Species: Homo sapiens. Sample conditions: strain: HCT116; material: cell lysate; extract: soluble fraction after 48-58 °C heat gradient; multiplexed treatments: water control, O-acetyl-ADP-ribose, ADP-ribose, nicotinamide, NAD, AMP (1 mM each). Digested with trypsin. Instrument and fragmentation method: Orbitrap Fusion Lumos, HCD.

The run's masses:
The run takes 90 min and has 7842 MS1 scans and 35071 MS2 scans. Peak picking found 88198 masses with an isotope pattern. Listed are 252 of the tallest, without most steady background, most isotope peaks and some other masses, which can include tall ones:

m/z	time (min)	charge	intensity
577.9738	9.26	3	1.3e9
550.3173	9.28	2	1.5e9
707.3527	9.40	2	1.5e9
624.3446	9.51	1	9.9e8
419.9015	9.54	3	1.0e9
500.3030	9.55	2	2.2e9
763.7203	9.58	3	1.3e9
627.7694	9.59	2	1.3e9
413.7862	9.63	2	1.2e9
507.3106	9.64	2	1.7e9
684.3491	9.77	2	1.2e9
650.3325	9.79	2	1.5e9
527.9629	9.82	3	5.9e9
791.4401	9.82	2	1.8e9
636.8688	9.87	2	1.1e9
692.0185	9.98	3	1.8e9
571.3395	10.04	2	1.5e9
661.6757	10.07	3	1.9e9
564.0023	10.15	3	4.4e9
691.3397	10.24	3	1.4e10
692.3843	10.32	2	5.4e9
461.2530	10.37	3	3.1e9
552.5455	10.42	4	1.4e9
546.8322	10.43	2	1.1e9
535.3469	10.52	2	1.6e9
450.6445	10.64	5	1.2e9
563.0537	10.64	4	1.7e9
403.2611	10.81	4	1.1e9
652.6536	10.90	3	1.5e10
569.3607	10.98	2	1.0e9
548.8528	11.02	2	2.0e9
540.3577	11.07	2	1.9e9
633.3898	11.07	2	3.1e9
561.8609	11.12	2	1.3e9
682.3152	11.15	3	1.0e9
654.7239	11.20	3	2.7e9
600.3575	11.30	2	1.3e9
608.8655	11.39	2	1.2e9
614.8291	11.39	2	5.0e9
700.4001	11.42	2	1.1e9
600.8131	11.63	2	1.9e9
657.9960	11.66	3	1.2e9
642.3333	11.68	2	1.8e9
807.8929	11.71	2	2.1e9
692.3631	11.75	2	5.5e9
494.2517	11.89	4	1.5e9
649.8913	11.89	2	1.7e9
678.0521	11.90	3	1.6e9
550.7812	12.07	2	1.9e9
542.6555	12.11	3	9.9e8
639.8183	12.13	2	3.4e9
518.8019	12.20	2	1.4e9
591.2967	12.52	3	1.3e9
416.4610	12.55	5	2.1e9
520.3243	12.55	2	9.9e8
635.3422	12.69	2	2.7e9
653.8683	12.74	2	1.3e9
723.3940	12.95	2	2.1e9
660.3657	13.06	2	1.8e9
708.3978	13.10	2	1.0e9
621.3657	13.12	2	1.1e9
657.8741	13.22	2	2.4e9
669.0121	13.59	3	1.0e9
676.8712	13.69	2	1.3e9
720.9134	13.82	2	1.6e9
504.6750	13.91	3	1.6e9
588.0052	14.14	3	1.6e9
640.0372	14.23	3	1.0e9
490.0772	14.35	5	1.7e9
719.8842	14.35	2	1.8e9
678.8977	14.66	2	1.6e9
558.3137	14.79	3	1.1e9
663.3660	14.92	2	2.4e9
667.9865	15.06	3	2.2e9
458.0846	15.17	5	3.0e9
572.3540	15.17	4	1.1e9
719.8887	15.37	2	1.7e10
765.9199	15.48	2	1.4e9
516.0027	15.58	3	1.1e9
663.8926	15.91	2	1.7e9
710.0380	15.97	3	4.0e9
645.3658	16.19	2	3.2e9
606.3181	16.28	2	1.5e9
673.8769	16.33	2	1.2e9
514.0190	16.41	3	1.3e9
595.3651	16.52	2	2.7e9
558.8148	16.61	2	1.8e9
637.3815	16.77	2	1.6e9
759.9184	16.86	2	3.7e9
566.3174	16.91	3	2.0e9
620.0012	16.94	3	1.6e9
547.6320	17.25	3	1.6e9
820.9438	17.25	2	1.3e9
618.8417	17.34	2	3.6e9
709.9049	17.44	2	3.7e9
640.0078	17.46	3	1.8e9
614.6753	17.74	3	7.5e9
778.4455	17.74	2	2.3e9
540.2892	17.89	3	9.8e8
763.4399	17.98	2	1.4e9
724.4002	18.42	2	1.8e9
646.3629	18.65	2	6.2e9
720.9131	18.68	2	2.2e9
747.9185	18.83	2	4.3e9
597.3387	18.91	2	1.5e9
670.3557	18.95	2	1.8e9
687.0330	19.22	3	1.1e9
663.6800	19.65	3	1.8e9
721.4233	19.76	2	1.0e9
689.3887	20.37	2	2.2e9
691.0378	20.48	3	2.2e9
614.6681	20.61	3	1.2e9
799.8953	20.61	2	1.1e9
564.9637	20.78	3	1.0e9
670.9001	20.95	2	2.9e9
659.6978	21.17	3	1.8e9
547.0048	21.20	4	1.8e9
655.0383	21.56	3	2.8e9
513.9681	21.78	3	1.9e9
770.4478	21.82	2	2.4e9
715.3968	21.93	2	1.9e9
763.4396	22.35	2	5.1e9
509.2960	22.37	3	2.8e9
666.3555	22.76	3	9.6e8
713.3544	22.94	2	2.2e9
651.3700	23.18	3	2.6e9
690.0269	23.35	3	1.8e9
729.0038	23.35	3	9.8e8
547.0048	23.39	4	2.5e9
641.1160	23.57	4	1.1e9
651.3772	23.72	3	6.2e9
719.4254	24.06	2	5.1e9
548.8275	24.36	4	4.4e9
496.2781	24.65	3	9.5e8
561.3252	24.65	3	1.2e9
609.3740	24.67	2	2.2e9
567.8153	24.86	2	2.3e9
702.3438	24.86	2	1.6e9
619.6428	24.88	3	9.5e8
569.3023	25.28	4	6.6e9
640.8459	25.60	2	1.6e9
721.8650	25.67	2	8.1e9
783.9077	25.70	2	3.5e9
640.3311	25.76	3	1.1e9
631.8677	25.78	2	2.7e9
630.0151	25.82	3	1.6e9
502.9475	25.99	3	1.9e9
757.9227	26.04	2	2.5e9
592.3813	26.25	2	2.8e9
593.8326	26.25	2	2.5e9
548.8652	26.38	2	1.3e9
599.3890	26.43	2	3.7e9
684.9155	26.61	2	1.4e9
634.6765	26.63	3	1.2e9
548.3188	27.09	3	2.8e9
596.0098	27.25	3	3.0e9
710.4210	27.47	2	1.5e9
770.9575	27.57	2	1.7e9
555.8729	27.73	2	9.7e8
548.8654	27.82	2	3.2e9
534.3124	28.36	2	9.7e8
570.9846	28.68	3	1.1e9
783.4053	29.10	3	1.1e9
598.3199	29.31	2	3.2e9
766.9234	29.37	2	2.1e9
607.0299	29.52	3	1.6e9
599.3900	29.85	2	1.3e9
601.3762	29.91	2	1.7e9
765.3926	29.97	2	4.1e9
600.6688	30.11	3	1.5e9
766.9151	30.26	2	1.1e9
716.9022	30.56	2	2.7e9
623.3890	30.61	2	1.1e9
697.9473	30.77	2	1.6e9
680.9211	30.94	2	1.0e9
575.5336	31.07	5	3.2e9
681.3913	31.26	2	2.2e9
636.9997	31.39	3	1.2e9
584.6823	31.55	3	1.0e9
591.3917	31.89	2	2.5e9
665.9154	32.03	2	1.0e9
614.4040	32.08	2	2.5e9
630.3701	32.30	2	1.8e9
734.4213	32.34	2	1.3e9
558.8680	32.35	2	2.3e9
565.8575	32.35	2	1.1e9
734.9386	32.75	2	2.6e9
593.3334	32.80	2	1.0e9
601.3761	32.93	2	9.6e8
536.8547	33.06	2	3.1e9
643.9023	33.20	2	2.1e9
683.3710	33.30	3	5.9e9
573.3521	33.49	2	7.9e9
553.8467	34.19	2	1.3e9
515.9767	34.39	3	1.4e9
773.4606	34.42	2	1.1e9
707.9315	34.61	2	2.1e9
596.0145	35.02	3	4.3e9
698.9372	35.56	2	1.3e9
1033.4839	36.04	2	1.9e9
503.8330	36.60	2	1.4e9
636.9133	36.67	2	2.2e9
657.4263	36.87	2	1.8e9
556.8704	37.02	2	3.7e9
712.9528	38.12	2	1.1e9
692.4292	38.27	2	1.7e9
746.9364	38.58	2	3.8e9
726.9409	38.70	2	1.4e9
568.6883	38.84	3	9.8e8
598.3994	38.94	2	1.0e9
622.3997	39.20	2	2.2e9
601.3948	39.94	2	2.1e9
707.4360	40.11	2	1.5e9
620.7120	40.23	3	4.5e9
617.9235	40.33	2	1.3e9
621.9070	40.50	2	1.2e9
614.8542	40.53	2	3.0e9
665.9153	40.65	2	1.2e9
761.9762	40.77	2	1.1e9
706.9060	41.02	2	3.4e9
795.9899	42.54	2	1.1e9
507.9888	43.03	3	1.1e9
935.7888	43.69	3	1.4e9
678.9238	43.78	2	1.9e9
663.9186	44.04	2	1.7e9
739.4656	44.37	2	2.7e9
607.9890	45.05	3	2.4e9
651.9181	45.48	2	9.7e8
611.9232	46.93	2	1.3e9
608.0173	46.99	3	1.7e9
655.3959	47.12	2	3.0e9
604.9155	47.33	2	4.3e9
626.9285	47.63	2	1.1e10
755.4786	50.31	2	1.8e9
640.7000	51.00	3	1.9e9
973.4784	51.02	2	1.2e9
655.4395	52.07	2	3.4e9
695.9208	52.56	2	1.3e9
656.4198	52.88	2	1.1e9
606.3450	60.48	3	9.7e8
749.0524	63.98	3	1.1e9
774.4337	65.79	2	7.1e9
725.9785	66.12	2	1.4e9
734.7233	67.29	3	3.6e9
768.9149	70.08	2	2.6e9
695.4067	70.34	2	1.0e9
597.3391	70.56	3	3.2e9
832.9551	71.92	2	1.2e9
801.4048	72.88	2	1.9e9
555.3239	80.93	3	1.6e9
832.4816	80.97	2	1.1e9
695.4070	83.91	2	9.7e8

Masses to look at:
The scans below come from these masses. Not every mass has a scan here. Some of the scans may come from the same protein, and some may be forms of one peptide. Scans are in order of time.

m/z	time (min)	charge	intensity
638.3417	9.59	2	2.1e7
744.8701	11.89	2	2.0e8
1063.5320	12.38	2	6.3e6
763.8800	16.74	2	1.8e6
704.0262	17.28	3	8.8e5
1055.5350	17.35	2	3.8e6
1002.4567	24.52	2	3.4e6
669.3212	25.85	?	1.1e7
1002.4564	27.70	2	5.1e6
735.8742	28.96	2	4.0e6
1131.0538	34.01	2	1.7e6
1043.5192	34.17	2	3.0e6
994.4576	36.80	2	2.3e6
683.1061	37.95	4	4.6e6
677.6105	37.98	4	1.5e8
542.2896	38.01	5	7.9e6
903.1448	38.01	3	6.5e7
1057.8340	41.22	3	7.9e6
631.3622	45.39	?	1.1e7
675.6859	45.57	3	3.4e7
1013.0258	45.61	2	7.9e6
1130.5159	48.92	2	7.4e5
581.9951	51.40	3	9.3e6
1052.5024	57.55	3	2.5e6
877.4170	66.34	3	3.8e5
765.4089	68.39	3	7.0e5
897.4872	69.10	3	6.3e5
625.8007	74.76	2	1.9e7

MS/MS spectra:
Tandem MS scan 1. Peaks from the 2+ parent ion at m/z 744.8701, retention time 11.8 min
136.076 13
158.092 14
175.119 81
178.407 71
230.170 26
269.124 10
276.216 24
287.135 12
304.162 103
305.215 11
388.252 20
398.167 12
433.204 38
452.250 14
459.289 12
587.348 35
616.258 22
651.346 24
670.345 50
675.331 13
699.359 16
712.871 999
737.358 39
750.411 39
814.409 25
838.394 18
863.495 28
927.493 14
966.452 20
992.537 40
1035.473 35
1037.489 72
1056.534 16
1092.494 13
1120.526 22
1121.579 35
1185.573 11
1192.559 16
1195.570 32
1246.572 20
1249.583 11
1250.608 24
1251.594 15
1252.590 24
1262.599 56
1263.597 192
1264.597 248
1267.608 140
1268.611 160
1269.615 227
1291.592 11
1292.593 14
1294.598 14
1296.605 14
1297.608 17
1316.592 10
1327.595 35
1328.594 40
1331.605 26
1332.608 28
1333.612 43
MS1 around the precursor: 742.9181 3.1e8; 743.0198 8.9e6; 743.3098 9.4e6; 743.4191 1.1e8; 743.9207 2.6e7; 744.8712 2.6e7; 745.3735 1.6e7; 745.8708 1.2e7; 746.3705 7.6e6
First choice: [TMTpro]-M[Oxidation]AQYLEEER
Match confidence: fairly high, 90%
Other contenders: -
Peaks accounted for: Imm-Y at 136.08; y_1-NH3 at 158.09; y_1 at 175.12; y_2-NH3 at 287.14; y_2 at 304.16; tag ion at 305.22; y_3 at 433.20; b_1 at 452.25; b_2-CH4SO at 459.29; b_3-CH4SO at 587.35; b_3 at 651.35; y_5 at 675.33; parent-CH4SO^2 at 712.87; b_4-CH4SO at 750.41; b_4 at 814.41; y_6 at 838.39; b_5-CH4SO at 863.50; b_5 at 927.49; y_7 at 966.45; b_6-CH4SO at 992.54; y_8 at 1037.49; b_6 at 1056.53; b_7-CH4SO at 1121.58; b_7 at 1185.57; b_8-H2O at 1296.61; b_8-H2O M+1 at 1297.61

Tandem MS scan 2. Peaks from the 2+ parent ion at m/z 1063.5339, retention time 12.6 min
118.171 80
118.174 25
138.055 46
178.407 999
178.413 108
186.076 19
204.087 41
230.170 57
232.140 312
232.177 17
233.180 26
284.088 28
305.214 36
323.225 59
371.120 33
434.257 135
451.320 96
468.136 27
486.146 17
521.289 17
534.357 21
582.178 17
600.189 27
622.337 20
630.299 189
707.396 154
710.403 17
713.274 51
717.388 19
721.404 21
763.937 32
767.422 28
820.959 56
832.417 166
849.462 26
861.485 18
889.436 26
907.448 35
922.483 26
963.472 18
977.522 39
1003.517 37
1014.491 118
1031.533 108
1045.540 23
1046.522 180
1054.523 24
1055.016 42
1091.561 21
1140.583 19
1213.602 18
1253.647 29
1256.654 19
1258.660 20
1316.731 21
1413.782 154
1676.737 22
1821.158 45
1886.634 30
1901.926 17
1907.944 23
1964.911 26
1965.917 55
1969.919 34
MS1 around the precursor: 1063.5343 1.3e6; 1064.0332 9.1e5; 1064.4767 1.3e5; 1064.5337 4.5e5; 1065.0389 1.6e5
First choice: [TMTpro]-ESTVQGAYGSEDM[Oxidation]K[TMTpro]
Match confidence: fairly high, 90%
Other contenders: -
Peaks accounted for: tag ion at 305.21; b_1 at 434.26; y_1 at 451.32; b_2 at 521.29; y_2-CH4SO at 534.36; b_3 at 622.34; y_9-H2O^2 at 630.30; b_4 at 721.40; b_5 at 849.46; y_6-CH4SO at 922.48; b_7 at 977.52; parent-CH4SO^2 at 1031.53; parent-H2O^2 at 1054.52; parent-NH3^2 at 1055.02; b_8 at 1140.58; y_9-CH4SO at 1213.60

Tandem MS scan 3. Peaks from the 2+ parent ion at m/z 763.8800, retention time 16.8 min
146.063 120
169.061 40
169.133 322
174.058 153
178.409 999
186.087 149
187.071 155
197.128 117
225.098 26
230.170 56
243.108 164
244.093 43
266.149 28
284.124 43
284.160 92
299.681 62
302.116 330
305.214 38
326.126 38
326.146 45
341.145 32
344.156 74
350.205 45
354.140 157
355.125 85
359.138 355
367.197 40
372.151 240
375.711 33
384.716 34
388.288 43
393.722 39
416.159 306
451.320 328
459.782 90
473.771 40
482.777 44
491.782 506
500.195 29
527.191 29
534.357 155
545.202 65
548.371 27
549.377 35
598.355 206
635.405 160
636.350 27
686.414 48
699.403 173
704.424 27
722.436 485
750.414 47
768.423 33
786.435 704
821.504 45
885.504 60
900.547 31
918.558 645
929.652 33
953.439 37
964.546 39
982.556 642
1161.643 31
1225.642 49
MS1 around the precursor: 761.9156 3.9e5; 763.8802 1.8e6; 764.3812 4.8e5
First choice: [Acetyl]-MQGGEPVSTM[Oxidation]K[TMTpro]
Match confidence: high, 99%
Other contenders: -
Peaks accounted for: a_1 at 146.06; GE-H2O internal at 169.06; PV-CO internal at 169.13; b_1 at 174.06; QG internal at 186.09; GE internal at 187.07; PV internal at 197.13; QGG internal at 243.11; GGE internal at 244.09; PVS-H2O internal at 266.15; GEP internal at 284.12; PVS internal at 284.16; b_2 at 302.12; tag ion at 305.21; GGEP internal at 341.15; b_3 at 359.14; QGGE internal at 372.15; b_4 at 416.16; y_1 at 451.32; y_6-CH4SO^2 at 459.78; y_6-H2O^2 at 482.78; y_6^2 at 491.78; b_5-H2O at 527.19; y_2-CH4SO at 534.36; b_5 at 545.20; y_2 at 598.36; y_3-CH4SO at 635.41; y_3 at 699.40; y_4-CH4SO at 722.44; y_4-H2O at 768.42; y_4 at 786.44; y_5-CH4SO at 821.50; y_5 at 885.50; y_6-CH4SO at 918.56; y_6-H2O at 964.55; y_6 at 982.56; y_9-CH4SO at 1161.64; y_9 at 1225.64

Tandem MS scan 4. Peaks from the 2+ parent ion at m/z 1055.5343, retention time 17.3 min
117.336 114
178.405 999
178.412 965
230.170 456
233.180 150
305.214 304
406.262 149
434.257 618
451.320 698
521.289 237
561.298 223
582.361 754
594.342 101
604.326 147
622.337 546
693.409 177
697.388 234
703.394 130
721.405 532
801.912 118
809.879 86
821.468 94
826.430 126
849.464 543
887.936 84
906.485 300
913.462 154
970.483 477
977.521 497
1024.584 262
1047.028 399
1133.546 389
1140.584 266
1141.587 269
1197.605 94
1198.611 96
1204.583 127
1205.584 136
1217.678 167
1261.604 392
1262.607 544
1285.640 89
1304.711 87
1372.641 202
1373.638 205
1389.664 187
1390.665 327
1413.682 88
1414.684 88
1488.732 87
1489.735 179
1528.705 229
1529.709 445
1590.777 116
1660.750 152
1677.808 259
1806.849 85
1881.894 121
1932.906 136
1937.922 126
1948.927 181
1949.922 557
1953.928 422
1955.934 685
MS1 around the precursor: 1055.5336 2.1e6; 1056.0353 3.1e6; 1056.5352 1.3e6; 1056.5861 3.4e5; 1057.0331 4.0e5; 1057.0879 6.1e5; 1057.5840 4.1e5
Compared with scan 2, the neutral mass is about 16.00 Da lighter. Shared peaks include scan 2's b_1, b_2, b_3, b_4, b_5, b_7, b_8 and y_1.
First choice: [TMTpro]-ESTVQGAYGSEDMK[TMTpro]
Match confidence: high, 99%
Other contenders: -
Peaks accounted for: tag ion at 305.21; a_1 at 406.26; b_1 at 434.26; y_1 at 451.32; b_2 at 521.29; y_2 at 582.36; a_3 at 594.34; b_3-H2O at 604.33; b_3 at 622.34; a_4 at 693.41; y_3 at 697.39; b_4-H2O at 703.39; b_4 at 721.41; a_5 at 821.47; y_4 at 826.43; b_5 at 849.46; b_6 at 906.49; y_5 at 913.46; y_6 at 970.48; b_7 at 977.52; parent-NH3^2 at 1047.03; y_7 at 1133.55; b_8 at 1140.58; b_8 M+1 at 1141.59; b_9 at 1197.61; b_9 M+1 at 1198.61; y_8 at 1204.58; y_8 M+1 at 1205.58; y_9 at 1261.60; y_9 M+1 at 1262.61; y_10-NH3 at 1372.64; y_10-NH3 M+1 at 1373.64; y_10 at 1389.66; b_11 at 1413.68; b_11 M+1 at 1414.68; y_11 at 1488.73; b_12 at 1528.71

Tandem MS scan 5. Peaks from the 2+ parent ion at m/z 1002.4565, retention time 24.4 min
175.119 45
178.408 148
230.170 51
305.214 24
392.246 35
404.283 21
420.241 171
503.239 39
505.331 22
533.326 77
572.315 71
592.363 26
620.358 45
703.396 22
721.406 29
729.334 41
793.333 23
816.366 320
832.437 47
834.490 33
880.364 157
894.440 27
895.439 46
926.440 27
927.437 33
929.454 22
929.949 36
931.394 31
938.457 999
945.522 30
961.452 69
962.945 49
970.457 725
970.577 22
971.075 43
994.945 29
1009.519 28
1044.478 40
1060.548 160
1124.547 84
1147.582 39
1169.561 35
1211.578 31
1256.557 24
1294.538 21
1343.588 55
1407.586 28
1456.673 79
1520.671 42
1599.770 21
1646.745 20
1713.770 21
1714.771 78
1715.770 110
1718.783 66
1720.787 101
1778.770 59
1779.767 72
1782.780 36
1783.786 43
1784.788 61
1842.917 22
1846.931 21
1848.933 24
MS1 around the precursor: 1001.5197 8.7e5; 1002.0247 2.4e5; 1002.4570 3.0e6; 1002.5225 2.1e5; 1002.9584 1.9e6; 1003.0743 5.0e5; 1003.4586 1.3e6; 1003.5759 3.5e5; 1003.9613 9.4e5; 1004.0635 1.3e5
First choice: [TMTpro]-DISM[Oxidation]EIDSPENM[Oxidation]MR
Match confidence: low, 50%
Other contenders: [TMTpro]-DISM[Oxidation]EIDSPENMM[Oxidation]R - low, 40%
The fragments leave the site open.
Peaks accounted for, taking the likeliest candidate: y_1 at 175.12; tag ion at 305.21; a_1 at 392.25; b_1 at 420.24; y_4-CH4SO at 503.24; a_2 at 505.33; b_2 at 533.33; a_3 at 592.36; b_3 at 620.36; b_4-CH4SO at 703.40; y_6-CH4SO at 729.33; y_6 at 793.33; y_7-CH4SO at 816.37; b_5-CH4SO at 832.44; y_7 at 880.36; y_8-CH4SO at 931.39; b_6-CH4SO at 945.52; parent-CH4SO^2 at 970.46; b_6 at 1009.52; y_9-CH4SO at 1044.48; b_7-CH4SO at 1060.55; b_7 at 1124.55; b_8-CH4SO at 1147.58; b_8 at 1211.58; y_12-CH4SO at 1407.59; y_13-CH4SO at 1520.67

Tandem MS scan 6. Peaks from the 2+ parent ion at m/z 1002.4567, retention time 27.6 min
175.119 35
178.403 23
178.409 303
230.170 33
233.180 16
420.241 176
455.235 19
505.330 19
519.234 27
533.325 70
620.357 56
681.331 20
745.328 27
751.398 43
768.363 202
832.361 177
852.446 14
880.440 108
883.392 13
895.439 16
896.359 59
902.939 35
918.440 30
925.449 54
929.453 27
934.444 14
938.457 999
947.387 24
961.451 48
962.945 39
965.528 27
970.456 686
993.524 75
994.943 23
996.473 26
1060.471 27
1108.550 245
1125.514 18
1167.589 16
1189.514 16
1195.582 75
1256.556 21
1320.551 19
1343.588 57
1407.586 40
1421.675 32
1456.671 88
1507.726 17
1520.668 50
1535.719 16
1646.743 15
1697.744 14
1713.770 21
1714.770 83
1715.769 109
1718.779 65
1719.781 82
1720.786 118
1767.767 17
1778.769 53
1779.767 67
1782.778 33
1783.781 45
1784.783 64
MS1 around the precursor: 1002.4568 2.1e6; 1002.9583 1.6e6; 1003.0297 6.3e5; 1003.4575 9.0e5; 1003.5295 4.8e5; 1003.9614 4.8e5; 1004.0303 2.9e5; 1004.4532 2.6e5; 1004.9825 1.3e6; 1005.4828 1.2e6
First choice: [TMTpro]-DISMEIDSPENM[Oxidation]M[Oxidation]R
Match confidence: high, 99%
Other contenders: -
Peaks accounted for: y_1 at 175.12; b_1 at 420.24; a_2 at 505.33; y_4-CH4SO at 519.23; b_2 at 533.33; b_3 at 620.36; y_6-CH4SO at 745.33; b_4 at 751.40; y_7-CH4SO at 832.36; a_5 at 852.45; b_5 at 880.44; y_7 at 896.36; y_8-CH4SO at 947.39; a_6 at 965.53; parent-CH4SO^2 at 970.46; b_6 at 993.52; y_9-CH4SO at 1060.47; b_7 at 1108.55; a_8 at 1167.59; y_10-CH4SO at 1189.51; b_8 at 1195.58; y_11-CH4SO at 1320.55; y_12-CH4SO at 1407.59; b_10 at 1421.68; a_11 at 1507.73; y_13-CH4SO at 1520.67; b_11 at 1535.72

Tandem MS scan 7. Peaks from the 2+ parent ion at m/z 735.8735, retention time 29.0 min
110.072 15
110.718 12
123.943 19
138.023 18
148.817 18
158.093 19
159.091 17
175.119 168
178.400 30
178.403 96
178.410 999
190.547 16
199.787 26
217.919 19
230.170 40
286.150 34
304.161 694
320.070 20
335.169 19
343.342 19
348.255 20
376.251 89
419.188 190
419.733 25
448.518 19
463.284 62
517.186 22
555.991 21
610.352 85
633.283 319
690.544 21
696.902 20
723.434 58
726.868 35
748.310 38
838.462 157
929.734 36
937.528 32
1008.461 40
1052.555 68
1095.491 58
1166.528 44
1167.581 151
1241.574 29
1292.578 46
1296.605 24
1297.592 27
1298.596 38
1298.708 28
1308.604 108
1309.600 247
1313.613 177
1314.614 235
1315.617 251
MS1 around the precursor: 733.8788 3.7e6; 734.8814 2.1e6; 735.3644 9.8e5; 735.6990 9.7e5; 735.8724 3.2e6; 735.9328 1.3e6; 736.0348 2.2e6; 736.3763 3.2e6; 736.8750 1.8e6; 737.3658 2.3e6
First choice: [TMTpro]-ASFIDVDDER
Match confidence: high, 99%
Other contenders: -
Peaks accounted for: y_1-NH3 at 158.09; y_1 at 175.12; y_2-H2O at 286.15; y_2 at 304.16; a_1 at 348.26; b_1 at 376.25; y_3 at 419.19; b_2 at 463.28; y_4-NH3 at 517.19; b_3 at 610.35; y_5 at 633.28; b_4 at 723.43; parent-H2O^2 at 726.87; y_6 at 748.31; b_5 at 838.46; b_6 at 937.53; y_8 at 1008.46; b_7 at 1052.56; y_9 at 1095.49; b_8 at 1167.58

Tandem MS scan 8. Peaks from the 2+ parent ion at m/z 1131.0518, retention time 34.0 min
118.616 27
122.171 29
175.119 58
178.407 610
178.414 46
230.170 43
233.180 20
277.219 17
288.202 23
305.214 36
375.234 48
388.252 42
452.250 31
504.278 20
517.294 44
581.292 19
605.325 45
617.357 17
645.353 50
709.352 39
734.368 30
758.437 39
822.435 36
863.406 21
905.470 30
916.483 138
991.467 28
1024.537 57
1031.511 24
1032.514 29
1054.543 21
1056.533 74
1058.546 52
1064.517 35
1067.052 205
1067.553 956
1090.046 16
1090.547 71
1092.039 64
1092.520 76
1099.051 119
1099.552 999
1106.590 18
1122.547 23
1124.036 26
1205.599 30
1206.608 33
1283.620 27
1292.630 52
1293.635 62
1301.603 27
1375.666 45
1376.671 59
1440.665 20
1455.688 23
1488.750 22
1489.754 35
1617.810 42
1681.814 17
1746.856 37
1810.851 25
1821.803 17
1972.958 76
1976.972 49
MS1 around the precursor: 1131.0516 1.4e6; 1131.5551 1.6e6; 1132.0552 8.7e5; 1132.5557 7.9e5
First choice: [TMTpro]-M[Oxidation]EQLM[Oxidation]SITQEETESLR
Match confidence: fairly high, 90%
Other contenders: -
Peaks accounted for: y_1 at 175.12; y_2 at 288.20; tag ion at 305.21; y_3 at 375.23; b_1 at 452.25; y_4 at 504.28; b_2-CH4SO at 517.29; b_2 at 581.29; y_5 at 605.33; b_3-CH4SO at 645.35; b_3 at 709.35; y_6 at 734.37; b_4-CH4SO at 758.44; b_4 at 822.44; y_7 at 863.41; b_5-CH4SO at 905.47; y_8 at 991.47; y_9 at 1092.52; parent-CH4SO^2 at 1099.05; parent-NH3^2 at 1122.55; y_10 at 1205.60; y_10 M+1 at 1206.61; y_11 at 1292.63; y_11 M+1 at 1293.64; y_12-CH4SO at 1375.67; y_12-CH4SO M+1 at 1376.67; y_13-CH4SO at 1488.75; y_13-CH4SO M+1 at 1489.75

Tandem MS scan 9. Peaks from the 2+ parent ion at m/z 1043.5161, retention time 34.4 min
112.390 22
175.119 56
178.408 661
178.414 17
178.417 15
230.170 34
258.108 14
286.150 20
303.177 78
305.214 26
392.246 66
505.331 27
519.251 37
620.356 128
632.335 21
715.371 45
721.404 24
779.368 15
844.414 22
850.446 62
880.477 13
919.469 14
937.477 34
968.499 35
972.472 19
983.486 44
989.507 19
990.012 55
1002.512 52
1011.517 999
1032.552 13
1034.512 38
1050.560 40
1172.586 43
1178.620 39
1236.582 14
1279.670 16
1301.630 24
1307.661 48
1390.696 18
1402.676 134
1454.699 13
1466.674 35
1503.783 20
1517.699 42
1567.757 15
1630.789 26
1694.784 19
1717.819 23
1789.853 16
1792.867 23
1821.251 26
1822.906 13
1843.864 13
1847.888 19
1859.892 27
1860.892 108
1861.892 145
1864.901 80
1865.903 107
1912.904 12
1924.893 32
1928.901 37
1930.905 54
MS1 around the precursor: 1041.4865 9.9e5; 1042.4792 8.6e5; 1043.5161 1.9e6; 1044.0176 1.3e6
First choice: [TMTpro]-SLDTESLQEM[Oxidation]ISEQR
Match confidence: high, 99%
Other contenders: -
Peaks accounted for: y_1 at 175.12; y_2-NH3 at 286.15; y_2 at 303.18; tag ion at 305.21; b_1 at 392.25; b_2 at 505.33; y_4 at 519.25; b_3 at 620.36; y_5 at 632.34; y_6-CH4SO at 715.37; b_4 at 721.40; y_6 at 779.37; y_7-CH4SO at 844.41; b_5 at 850.45; b_6-H2O at 919.47; b_6 at 937.48; y_8-CH4SO at 972.47; parent-CH4SO^2 at 1011.52; b_7-H2O at 1032.55; parent-H2O^2 at 1034.51; b_7 at 1050.56; y_10-CH4SO at 1172.59; b_8 at 1178.62; y_10 at 1236.58; a_9 at 1279.67; y_11-CH4SO at 1301.63; b_9 at 1307.66; b_10-CH4SO at 1390.70; y_12-CH4SO at 1402.68; b_10 at 1454.70; y_12 at 1466.67; b_11-CH4SO at 1503.78; y_13-CH4SO at 1517.70; y_14-CH4SO at 1630.79; y_14 at 1694.78

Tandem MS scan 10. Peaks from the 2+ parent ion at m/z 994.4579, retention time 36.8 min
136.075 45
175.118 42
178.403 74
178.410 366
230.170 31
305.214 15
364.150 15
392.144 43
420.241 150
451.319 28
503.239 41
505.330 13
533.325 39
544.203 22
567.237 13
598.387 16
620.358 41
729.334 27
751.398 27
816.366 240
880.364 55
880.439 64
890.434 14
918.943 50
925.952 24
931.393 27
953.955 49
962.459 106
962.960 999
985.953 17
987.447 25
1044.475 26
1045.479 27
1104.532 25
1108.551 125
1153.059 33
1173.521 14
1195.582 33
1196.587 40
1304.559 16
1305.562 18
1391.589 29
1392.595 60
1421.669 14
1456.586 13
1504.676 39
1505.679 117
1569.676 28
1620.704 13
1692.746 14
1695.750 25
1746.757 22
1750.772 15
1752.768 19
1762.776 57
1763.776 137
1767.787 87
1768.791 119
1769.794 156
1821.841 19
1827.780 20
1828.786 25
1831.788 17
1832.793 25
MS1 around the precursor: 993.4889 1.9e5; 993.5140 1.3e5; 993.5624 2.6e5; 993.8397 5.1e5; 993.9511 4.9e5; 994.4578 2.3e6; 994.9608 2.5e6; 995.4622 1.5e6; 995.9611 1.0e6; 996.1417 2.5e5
Relative to scan 6, the neutral mass is about 16.00 Da lighter. Recurring here: scan 6's b_2, b_3, b_4, b_5, b_7, b_8, b_10 and y_1. Shifted by that mass: scan 6's y_7 to 880.36.
First choice: [TMTpro]-DISMEIDSPENM[Oxidation]MR
Match confidence: low, 50%
Other contenders: [TMTpro]-DISMEIDSPENMM[Oxidation]R - low, 45%
The fragments leave the site open.
Peaks accounted for, taking the likeliest candidate: y_1 at 175.12; tag ion at 305.21; b_1 at 420.24; y_4-CH4SO at 503.24; a_2 at 505.33; b_2 at 533.33; y_4 at 567.24; b_3 at 620.36; y_6-CH4SO at 729.33; b_4 at 751.40; y_7-CH4SO at 816.37; y_7 at 880.36; b_5 at 880.44; y_8-CH4SO at 931.39; parent-CH4SO^2 at 962.46; parent-NH3^2 at 985.95; y_9-CH4SO at 1044.48; y_9-CH4SO M+1 at 1045.48; b_7 at 1108.55; y_10-CH4SO at 1173.52; b_8 at 1195.58; b_8 M+1 at 1196.59; y_11-CH4SO at 1304.56; y_11-CH4SO M+1 at 1305.56; y_12-CH4SO at 1391.59; b_10 at 1421.67; y_13-CH4SO at 1504.68

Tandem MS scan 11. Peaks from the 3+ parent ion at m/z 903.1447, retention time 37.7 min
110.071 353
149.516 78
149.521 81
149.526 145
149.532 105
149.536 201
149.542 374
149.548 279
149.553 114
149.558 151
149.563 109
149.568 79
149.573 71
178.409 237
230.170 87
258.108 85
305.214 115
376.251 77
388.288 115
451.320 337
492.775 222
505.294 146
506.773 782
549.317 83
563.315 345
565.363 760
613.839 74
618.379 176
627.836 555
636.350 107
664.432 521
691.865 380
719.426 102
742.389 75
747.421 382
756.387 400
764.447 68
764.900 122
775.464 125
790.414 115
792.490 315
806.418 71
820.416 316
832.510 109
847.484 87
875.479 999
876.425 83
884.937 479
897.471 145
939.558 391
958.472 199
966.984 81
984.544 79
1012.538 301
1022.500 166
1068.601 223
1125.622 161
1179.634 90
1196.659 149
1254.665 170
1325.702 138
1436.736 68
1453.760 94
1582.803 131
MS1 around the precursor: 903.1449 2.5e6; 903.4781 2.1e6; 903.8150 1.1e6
First choice: [TMTpro]-AELEQHLEQEQEFQVNK[TMTpro]
Match confidence: high, 99%
Other contenders: -
Peaks accounted for: Imm-H at 110.07; EQ internal at 258.11; tag ion at 305.21; b_1 at 376.25; y_1 at 451.32; b_2 at 505.29; b_6^2 at 506.77; b_7^2 at 563.32; y_2 at 565.36; b_3 at 618.38; b_8^2 at 627.84; y_3 at 664.43; b_9^2 at 691.87; a_4 at 719.43; b_4 at 747.42; b_10^2 at 756.39; y_4-NH3 at 775.46; y_4 at 792.49; b_11^2 at 820.42; a_5 at 847.48; b_5 at 875.48; b_12-NH3^2 at 876.43; b_12^2 at 884.94; parent-NH3^3 at 897.47; y_5 at 939.56; b_13^2 at 958.47; a_6 at 984.54; b_6 at 1012.54; b_14^2 at 1022.50; y_6 at 1068.60; b_7 at 1125.62; y_7-NH3 at 1179.63; y_7 at 1196.66; b_8 at 1254.67; y_8 at 1325.70; y_9-NH3 at 1436.74; y_9 at 1453.76; y_10 at 1582.80

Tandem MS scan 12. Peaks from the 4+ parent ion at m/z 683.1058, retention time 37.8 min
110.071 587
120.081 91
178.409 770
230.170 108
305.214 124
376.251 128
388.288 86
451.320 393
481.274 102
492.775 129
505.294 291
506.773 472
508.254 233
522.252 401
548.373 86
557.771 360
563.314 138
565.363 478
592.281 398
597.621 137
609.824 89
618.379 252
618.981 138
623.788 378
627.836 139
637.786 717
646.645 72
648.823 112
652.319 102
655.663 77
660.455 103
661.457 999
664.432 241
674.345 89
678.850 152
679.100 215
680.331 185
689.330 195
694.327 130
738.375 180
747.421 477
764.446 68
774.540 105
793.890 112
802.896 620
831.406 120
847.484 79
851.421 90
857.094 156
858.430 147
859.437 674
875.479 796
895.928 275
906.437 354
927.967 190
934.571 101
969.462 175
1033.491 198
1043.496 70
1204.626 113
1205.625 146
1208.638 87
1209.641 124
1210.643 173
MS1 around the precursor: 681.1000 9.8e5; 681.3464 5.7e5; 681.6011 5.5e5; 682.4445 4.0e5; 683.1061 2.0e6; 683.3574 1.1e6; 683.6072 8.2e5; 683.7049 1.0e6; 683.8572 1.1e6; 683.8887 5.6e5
Relative to scan 11, this peptide measures about 21.98 Da heavier. Recurring here: scan 11's b_4, b_5, b_6^2, b_7^2, b_8^2, y_1, y_2 and y_3. Moved by the same mass, divided by the ion's charge: scan 11's b_12^2 to 895.93, b_13^2 to 969.46, b_14^2 to 1033.49.
First choice: [TMTpro]-AELEQHLEQEQEFQVNK[TMTpro] plus a sodium ion in place of a proton (+21.982 Da), site not determined
Match confidence: fairly high, 90%
Other contenders: -
Peaks accounted for: Imm-H at 110.07; Imm-F at 120.08; tag ion at 305.21; b_1 at 376.25; y_1 at 451.32; b_2 at 505.29; b_6^2 at 506.77; LEQH internal at 508.25; b_7^2 at 563.31; y_2 at 565.36; y_7^2 at 609.82; b_3 at 618.38; y_12^3 at 618.98; b_8^2 at 627.84; y_3 at 664.43; y_8^2 at 674.35; parent-NH3^4 at 678.85; parent-NH3^4 M+1 at 679.10; y_9^2 at 738.38; b_4 at 747.42; y_10-H2O^2 at 793.89; y_10^2 at 802.90; a_5 at 847.48; y_11^2 at 859.44; b_5 at 875.48; b_12^2 at 895.93; y_12^2 at 927.97; b_13^2 at 969.46; b_14^2 at 1033.49

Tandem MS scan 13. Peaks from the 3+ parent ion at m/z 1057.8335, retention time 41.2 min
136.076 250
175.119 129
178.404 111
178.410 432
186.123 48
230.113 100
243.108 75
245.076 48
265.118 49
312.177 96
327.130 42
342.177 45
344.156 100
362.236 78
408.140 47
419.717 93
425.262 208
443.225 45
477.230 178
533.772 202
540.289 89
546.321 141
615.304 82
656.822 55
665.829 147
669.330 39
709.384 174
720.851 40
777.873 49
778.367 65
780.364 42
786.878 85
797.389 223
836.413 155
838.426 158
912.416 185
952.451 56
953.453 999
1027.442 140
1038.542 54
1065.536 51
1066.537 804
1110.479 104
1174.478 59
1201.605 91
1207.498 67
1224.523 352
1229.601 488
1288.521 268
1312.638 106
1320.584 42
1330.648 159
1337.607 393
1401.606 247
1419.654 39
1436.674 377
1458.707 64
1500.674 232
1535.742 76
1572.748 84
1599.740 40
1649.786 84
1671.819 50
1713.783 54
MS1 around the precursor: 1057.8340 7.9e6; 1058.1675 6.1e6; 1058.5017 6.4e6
First choice: [TMTpro]-GPSYEDLYTQNVVINM[Oxidation]DDQEDLHR
Match confidence: high, 99%
Other contenders: -
Peaks accounted for: Imm-Y at 136.08; y_1 at 175.12; TQ internal at 230.11; QN internal at 243.11; ED internal at 245.08; YT internal at 265.12; y_2 at 312.18; QNV internal at 342.18; TQN internal at 344.16; b_1 at 362.24; YED internal at 408.14; y_3 at 425.26; TQNV internal at 443.23; y_4 at 540.29; b_3 at 546.32; y_5 at 669.33; b_4 at 709.38; y_6-NH3 at 780.36; y_6 at 797.39; b_5 at 838.43; y_7 at 912.42; b_6 at 953.45; y_8 at 1027.44; a_7 at 1038.54; b_7 at 1066.54; y_9-CH4SO at 1110.48; y_9 at 1174.48; a_8 at 1201.61; y_10-CH4SO at 1224.52; b_8 at 1229.60; y_10 at 1288.52; b_9-H2O at 1312.64; b_9 at 1330.65; y_11-CH4SO at 1337.61; y_11 at 1401.61; y_12-CH4SO at 1436.67; b_10 at 1458.71; y_12 at 1500.67; y_13-CH4SO at 1535.74; b_11 at 1572.75; y_13 at 1599.74; y_14-CH4SO at 1649.79; b_12 at 1671.82; y_14 at 1713.78

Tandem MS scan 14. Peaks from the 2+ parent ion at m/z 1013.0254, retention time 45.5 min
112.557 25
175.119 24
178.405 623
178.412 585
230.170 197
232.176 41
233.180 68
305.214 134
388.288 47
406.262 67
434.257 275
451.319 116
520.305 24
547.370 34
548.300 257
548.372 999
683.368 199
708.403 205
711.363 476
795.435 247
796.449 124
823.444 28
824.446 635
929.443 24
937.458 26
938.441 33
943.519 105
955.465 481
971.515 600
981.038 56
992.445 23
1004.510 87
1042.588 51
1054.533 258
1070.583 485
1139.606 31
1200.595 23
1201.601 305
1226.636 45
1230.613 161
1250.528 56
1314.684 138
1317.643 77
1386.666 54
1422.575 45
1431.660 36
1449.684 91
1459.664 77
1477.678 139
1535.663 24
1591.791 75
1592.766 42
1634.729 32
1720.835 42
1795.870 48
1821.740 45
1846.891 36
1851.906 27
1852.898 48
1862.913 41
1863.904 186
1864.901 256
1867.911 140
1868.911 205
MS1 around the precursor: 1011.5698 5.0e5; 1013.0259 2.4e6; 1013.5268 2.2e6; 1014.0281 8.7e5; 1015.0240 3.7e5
First choice: [TMTpro]-ENYLFVC[Carbamidomethyl]SC[Carbamidomethyl]PK[TMTpro]
Match confidence: high, 99%
Other contenders: -
Peaks accounted for: tag ion at 305.21; a_1 at 406.26; b_1 at 434.26; y_1 at 451.32; a_2 at 520.31; b_2 at 548.30; y_2 at 548.37; a_3 at 683.37; y_3 at 708.40; b_3 at 711.36; y_4 at 795.44; a_4 at 796.45; b_4 at 824.45; y_5-H2O at 937.46; y_5-NH3 at 938.44; a_5 at 943.52; y_5 at 955.47; b_5 at 971.52; parent-NH3^2 at 1004.51; a_6 at 1042.59; y_6 at 1054.53; b_6 at 1070.58; y_7 at 1201.60; b_7 at 1230.61; y_8 at 1314.68; b_8 at 1317.64; a_9 at 1449.68; b_9-H2O at 1459.66; b_9 at 1477.68; y_10 at 1591.79

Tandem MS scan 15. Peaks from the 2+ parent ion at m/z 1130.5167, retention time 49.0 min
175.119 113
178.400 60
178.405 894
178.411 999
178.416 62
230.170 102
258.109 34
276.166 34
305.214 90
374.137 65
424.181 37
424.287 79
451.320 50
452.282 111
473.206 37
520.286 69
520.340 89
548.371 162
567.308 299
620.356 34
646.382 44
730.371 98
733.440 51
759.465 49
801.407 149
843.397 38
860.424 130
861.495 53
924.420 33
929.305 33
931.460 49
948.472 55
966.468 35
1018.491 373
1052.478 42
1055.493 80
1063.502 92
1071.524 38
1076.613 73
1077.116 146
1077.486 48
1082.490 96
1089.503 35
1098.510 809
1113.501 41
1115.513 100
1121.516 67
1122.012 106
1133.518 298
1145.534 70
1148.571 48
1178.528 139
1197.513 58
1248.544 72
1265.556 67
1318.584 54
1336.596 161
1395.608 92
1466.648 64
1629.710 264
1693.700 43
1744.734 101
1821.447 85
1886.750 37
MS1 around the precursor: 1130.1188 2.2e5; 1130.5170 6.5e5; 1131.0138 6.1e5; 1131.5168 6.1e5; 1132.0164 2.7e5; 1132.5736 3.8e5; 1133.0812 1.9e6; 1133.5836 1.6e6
First choice: [TMTpro]-FDYAFDDSAPNEM[Oxidation]VYR
Match confidence: high, 99%
Other contenders: -
Peaks accounted for: y_1 at 175.12; tag ion at 305.21; a_1 at 424.29; b_1 at 452.28; y_4-CH4SO at 520.29; b_2 at 567.31; b_3 at 730.37; b_4 at 801.41; y_7-CH4SO at 860.42; y_7 at 924.42; y_8-CH4SO at 931.46; b_5 at 948.47; y_9-CH4SO at 1018.49; b_6 at 1063.50; y_9 at 1082.49; parent-CH4SO^2 at 1098.51; y_10-CH4SO at 1133.52; b_7 at 1178.53; y_10 at 1197.51; y_11-CH4SO at 1248.54; b_8 at 1265.56; b_9-H2O at 1318.58; b_9 at 1336.60; y_12-CH4SO at 1395.61; y_13-CH4SO at 1466.65; y_14-CH4SO at 1629.71; y_14 at 1693.70; y_15-CH4SO at 1744.73

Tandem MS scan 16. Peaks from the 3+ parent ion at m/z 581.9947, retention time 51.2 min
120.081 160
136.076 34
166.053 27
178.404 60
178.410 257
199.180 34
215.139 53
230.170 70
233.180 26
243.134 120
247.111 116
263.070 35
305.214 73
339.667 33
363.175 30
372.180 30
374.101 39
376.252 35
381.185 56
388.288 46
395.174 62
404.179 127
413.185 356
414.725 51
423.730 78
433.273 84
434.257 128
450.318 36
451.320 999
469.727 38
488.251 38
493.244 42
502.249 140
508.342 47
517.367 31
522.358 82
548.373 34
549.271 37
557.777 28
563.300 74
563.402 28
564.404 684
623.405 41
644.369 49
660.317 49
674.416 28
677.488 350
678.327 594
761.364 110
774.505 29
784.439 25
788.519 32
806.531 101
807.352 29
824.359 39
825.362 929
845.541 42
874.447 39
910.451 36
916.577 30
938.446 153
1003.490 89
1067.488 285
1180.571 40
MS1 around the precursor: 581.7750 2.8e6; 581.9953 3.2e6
First choice: [TMTpro]-EEDM[Oxidation]LELLK[TMTpro]
Match confidence: high, 99%
Other contenders: -
Peaks accounted for: LE-CO internal at 215.14; LE internal at 243.13; DM[Oxidation] internal at 263.07; tag ion at 305.21; b_1 at 434.26; y_1 at 451.32; b_2 at 563.30; y_2 at 564.40; b_3-H2O at 660.32; y_3 at 677.49; b_3 at 678.33; b_4-CH4SO at 761.36; y_4-H2O at 788.52; y_4 at 806.53; b_4-H2O at 807.35; b_4 at 825.36; b_5-CH4SO at 874.45; a_5 at 910.45; b_5 at 938.45; b_6-CH4SO at 1003.49; b_6 at 1067.49; b_7 at 1180.57

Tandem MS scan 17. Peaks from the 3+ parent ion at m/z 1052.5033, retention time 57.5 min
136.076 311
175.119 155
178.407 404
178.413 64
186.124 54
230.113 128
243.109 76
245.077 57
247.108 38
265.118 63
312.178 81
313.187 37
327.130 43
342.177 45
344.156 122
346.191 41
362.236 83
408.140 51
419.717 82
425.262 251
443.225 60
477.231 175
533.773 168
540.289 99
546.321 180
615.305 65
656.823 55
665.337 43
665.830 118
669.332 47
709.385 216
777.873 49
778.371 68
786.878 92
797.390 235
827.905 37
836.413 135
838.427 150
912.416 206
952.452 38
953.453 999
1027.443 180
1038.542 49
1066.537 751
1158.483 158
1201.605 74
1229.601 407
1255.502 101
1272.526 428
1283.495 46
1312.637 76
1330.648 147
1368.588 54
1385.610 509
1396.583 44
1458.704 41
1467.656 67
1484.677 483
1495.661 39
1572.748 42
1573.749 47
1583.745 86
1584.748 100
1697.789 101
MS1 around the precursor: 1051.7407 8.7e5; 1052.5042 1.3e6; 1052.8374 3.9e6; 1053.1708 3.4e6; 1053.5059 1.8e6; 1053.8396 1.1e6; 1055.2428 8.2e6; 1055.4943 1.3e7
Compared with scan 13, the neutral mass is about 15.99 Da lighter. The peaks in common include that scan's y_1, y_2, y_3, y_4, y_5, y_6, y_7 and y_8. Moved by the same mass: scan 13's y_9 to 1158.48, y_10 to 1272.53, y_11 to 1385.61, y_12 to 1484.68, y_13 to 1583.75.
First choice: [TMTpro]-GPSYEDLYTQNVVINMDDQEDLHR
Match confidence: high, 99%
Other contenders: -
Peaks accounted for: Imm-Y at 136.08; y_1 at 175.12; TQ internal at 230.11; QN internal at 243.11; ED internal at 245.08; YT-H2O internal at 247.11; YT internal at 265.12; y_2 at 312.18; NVV internal at 313.19; QNV internal at 342.18; TQN internal at 344.16; b_1 at 362.24; YED internal at 408.14; y_3 at 425.26; TQNV internal at 443.23; y_4 at 540.29; b_3 at 546.32; y_5 at 669.33; b_4 at 709.39; y_6 at 797.39; b_5 at 838.43; y_7 at 912.42; b_6 at 953.45; y_8 at 1027.44; a_7 at 1038.54; b_7 at 1066.54; y_9 at 1158.48; a_8 at 1201.61; b_8 at 1229.60; y_10-NH3 at 1255.50; y_10 at 1272.53; b_9-H2O at 1312.64; b_9 at 1330.65; y_11-NH3 at 1368.59; y_11 at 1385.61; b_10 at 1458.70; y_12-NH3 at 1467.66; y_12 at 1484.68; b_11 at 1572.75; b_11 M+1 at 1573.75; y_13 at 1583.75; y_13 M+1 at 1584.75; y_14 at 1697.79

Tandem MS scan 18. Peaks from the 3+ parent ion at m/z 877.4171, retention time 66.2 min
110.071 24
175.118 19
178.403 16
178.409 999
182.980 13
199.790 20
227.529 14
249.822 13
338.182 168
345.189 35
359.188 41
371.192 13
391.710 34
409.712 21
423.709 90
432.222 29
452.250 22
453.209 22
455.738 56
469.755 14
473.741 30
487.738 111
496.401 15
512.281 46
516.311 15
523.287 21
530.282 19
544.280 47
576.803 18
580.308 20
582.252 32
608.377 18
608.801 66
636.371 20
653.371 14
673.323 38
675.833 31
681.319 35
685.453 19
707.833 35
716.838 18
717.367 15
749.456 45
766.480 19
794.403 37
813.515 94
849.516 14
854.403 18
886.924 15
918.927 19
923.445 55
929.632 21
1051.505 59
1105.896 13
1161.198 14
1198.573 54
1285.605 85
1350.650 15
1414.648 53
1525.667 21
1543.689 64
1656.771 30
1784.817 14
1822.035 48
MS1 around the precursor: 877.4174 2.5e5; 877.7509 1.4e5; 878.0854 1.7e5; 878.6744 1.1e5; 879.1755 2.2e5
First choice: [TMTpro]-M[Oxidation]QHEQLEESFQELVEDYR
Match confidence: high, 99%
Other contenders: -
Peaks accounted for: Imm-H at 110.07; y_1 at 175.12; y_2 at 338.18; b_3^2 at 359.19; EQL internal at 371.19; b_4^2 at 423.71; b_1 at 452.25; y_3 at 453.21; b_5^2 at 487.74; b_2-CH4SO at 516.31; b_6^2 at 544.28; b_2 at 580.31; y_4 at 582.25; b_7^2 at 608.80; b_3-CH4SO at 653.37; b_8^2 at 673.32; y_5 at 681.32; y_11^2 at 707.83; b_9^2 at 716.84; b_3 at 717.37; y_6 at 794.40; b_11^2 at 854.40; b_12^2 at 918.93; y_7 at 923.45; y_8 at 1051.51; y_9 at 1198.57; y_10 at 1285.61; y_11 at 1414.65; y_12-H2O at 1525.67; y_12 at 1543.69; y_13 at 1656.77

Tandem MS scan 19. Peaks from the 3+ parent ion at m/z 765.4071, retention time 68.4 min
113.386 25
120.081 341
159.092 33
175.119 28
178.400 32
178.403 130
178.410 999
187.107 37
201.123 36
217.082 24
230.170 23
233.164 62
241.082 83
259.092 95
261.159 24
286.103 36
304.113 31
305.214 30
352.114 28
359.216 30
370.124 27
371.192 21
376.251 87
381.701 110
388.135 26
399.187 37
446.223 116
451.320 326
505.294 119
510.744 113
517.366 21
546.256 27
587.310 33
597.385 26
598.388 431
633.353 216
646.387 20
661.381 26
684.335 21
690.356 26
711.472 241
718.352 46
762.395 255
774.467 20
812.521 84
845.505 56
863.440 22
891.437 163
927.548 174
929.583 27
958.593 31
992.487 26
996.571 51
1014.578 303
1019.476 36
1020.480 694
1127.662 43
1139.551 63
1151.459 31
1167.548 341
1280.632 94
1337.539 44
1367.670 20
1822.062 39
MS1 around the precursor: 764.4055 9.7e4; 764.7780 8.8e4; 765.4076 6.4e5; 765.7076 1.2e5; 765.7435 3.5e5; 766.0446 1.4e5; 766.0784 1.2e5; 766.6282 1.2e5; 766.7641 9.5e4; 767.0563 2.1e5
First choice: [TMTpro]-AEQEEEFISN[Deamidated]TLFK[TMTpro]
Match confidence: high, 99%
Other contenders: -
Peaks accounted for: Imm-F at 120.08; IS internal at 201.12; N[Deamidated]T internal at 217.08; FI-CO internal at 233.16; EE-H2O internal at 241.08; EE internal at 259.09; FI internal at 261.16; SN[Deamidated]T-H2O internal at 286.10; SN[Deamidated]T internal at 304.11; tag ion at 305.21; EEE-H2O internal at 370.12; b_1 at 376.25; EEE internal at 388.14; y_1 at 451.32; b_2 at 505.29; y_2 at 598.39; b_3 at 633.35; y_3 at 711.47; b_4 at 762.40; y_4 at 812.52; a_5 at 863.44; b_5 at 891.44; y_5 at 927.55; a_6 at 992.49; y_6-H2O at 996.57; y_6 at 1014.58; b_6 at 1020.48; y_7 at 1127.66; a_7 at 1139.55; b_7 at 1167.55; b_8 at 1280.63; b_9 at 1367.67

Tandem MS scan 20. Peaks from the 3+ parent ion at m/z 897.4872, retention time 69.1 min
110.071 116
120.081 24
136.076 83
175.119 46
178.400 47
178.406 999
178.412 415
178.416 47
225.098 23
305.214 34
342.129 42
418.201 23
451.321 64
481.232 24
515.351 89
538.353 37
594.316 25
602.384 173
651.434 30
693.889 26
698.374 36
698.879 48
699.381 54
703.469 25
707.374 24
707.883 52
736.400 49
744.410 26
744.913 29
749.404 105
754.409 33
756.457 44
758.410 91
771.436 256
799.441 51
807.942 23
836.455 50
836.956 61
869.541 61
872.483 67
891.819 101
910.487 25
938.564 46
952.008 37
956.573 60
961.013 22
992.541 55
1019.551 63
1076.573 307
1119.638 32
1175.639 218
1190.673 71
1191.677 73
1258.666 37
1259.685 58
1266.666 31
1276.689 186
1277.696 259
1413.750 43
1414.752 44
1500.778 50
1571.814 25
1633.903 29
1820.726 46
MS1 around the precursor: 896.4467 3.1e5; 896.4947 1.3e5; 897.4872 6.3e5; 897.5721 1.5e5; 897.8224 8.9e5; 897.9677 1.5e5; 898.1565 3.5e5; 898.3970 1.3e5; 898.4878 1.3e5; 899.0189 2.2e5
First choice: [TMTpro]-PISPGLSYASHTVGFTPPTSLTR
Match confidence: high, 99%
Other contenders: -
Peaks accounted for: Imm-H at 110.07; Imm-F at 120.08; Imm-Y at 136.08; y_1 at 175.12; SH internal at 225.10; tag ion at 305.21; b_2 at 515.35; b_3 at 602.38; y_13-H2O^2 at 698.37; b_11-H2O^2 at 698.88; b_11-H2O^2 M+1 at 699.38; y_13^2 at 707.37; b_11^2 at 707.88; b_12-H2O^2 at 749.40; y_7-NH3 at 754.41; b_5 at 756.46; b_12^2 at 758.41; y_7 at 771.44; b_13^2 at 807.94; b_14^2 at 836.46; b_14^2 M+1 at 836.96; b_6 at 869.54; y_8 at 872.48; parent-NH3^3 at 891.82; b_7-H2O at 938.56; b_7 at 956.57; y_9 at 1019.55; y_10 at 1076.57; b_8 at 1119.64; y_11 at 1175.64; b_9 at 1190.67; b_9 M+1 at 1191.68; b_22^2 at 1258.67; b_10-H2O at 1259.69; y_12 at 1276.69; b_10 at 1277.70; y_13 at 1413.75; b_11 at 1414.75; y_14 at 1500.78; y_15 at 1571.81

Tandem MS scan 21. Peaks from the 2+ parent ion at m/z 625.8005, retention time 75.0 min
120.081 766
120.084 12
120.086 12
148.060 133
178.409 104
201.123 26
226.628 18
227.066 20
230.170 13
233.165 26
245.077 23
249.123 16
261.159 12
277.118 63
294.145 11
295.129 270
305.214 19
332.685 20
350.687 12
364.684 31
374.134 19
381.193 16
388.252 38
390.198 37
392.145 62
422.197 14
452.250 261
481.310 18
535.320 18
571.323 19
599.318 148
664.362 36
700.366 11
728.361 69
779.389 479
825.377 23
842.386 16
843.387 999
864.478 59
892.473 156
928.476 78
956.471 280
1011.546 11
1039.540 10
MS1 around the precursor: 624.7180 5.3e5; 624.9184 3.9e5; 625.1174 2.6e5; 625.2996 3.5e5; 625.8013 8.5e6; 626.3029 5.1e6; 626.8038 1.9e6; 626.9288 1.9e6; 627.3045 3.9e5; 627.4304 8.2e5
First choice: [TMTpro]-M[Oxidation]FEDLFE
Match confidence: high, 99%
Other contenders: -
Peaks accounted for: Imm-F at 120.08; y_1 at 148.06; ED-H2O internal at 227.07; LF-CO internal at 233.17; ED internal at 245.08; LF internal at 261.16; y_2-H2O at 277.12; y_2 at 295.13; tag ion at 305.21; FED-H2O internal at 374.13; y_3-H2O at 390.20; FED internal at 392.15; b_1 at 452.25; b_2-CH4SO at 535.32; a_2 at 571.32; b_2 at 599.32; b_3-CH4SO at 664.36; a_3 at 700.37; b_3 at 728.36; b_4-CH4SO at 779.39; b_4-H2O at 825.38; b_4 at 843.39; b_5-CH4SO at 892.47; a_5 at 928.48; b_5 at 956.47; b_6-CH4SO at 1039.54

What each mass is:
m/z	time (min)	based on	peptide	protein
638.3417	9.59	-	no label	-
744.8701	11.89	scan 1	[TMTpro]-M[Oxidation]AQYLEEER	CCDC6
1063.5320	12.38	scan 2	[TMTpro]-ESTVQGAYGSEDM[Oxidation]K[TMTpro]	GTF2E1
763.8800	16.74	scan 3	[Acetyl]-MQGGEPVSTM[Oxidation]K[TMTpro]	OSBPL11
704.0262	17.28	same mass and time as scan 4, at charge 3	[TMTpro]-ESTVQGAYGSEDMK[TMTpro]	GTF2E1
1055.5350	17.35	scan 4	[TMTpro]-ESTVQGAYGSEDMK[TMTpro]	GTF2E1
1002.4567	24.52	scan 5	[TMTpro]-DISM[Oxidation]EIDSPENM[Oxidation]MR (site uncertain)	CCDC6
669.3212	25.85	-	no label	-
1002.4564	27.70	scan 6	[TMTpro]-DISMEIDSPENM[Oxidation]M[Oxidation]R	CCDC6
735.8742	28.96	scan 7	[TMTpro]-ASFIDVDDER	HAT1
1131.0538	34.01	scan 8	[TMTpro]-M[Oxidation]EQLM[Oxidation]SITQEETESLR	LRSAM1
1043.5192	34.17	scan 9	[TMTpro]-SLDTESLQEM[Oxidation]ISEQR	LRSAM1
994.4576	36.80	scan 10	[TMTpro]-DISMEIDSPENM[Oxidation]MR (site uncertain)	CCDC6
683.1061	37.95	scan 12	[TMTpro]-AELEQHLEQEQEFQVNK[TMTpro] + a sodium ion in place of a proton (+21.982 Da) (site open)	CCDC6
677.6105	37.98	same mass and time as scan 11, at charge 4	[TMTpro]-AELEQHLEQEQEFQVNK[TMTpro]	CCDC6
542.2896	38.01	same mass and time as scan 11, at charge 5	[TMTpro]-AELEQHLEQEQEFQVNK[TMTpro]	CCDC6
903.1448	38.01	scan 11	[TMTpro]-AELEQHLEQEQEFQVNK[TMTpro]	CCDC6
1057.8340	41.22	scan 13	[TMTpro]-GPSYEDLYTQNVVINM[Oxidation]DDQEDLHR	GTF2E1
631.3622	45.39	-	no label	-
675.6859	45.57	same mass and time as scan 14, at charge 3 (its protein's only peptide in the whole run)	[TMTpro]-ENYLFVC[Carbamidomethyl]SC[Carbamidomethyl]PK[TMTpro]	SMYD5 (rests on one peptide)
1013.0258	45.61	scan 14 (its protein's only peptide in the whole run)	[TMTpro]-ENYLFVC[Carbamidomethyl]SC[Carbamidomethyl]PK[TMTpro]	SMYD5 (rests on one peptide)
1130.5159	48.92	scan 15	[TMTpro]-FDYAFDDSAPNEM[Oxidation]VYR	KIF2A
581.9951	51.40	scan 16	[TMTpro]-EEDM[Oxidation]LELLK[TMTpro]	GTF2E1
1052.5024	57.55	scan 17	[TMTpro]-GPSYEDLYTQNVVINMDDQEDLHR	GTF2E1
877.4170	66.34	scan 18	[TMTpro]-M[Oxidation]QHEQLEESFQELVEDYR	HAT1
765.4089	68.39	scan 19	[TMTpro]-AEQEEEFISN[Deamidated]TLFK[TMTpro]	CCDC6
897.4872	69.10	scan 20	[TMTpro]-PISPGLSYASHTVGFTPPTSLTR	CCDC6
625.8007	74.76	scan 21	[TMTpro]-M[Oxidation]FEDLFE	GTF2E1

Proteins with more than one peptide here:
- Scans 1, 5, 6, 10, 11, 12, 19 and 20: 5 peptides of Coiled-coil domain-containing protein 6 (CCDC6, Q16204). These scans cover residues 105-118, 157-173, 247-260, 287-295 and 365-387 of its 474 residues.
- Scans 2, 4, 13, 16, 17 and 21: 4 peptides of General transcription factor IIE subunit 1 (GTF2E1, P29083). These scans cover residues 45-53, 243-266, 283-296 and 433-439 of its 439 residues.
- Scans 7 and 18: 2 peptides of Histone acetyltransferase type B catalytic subunit (HAT1, O14929). These scans cover residues 189-198 and 393-410 of its 419 residues.
- Scans 8 and 9: 2 peptides of E3 ubiquitin-protein ligase LRSAM1 (LRSAM1, Q6UWE0). These scans cover residues 366-381 and 494-508 of its 723 residues.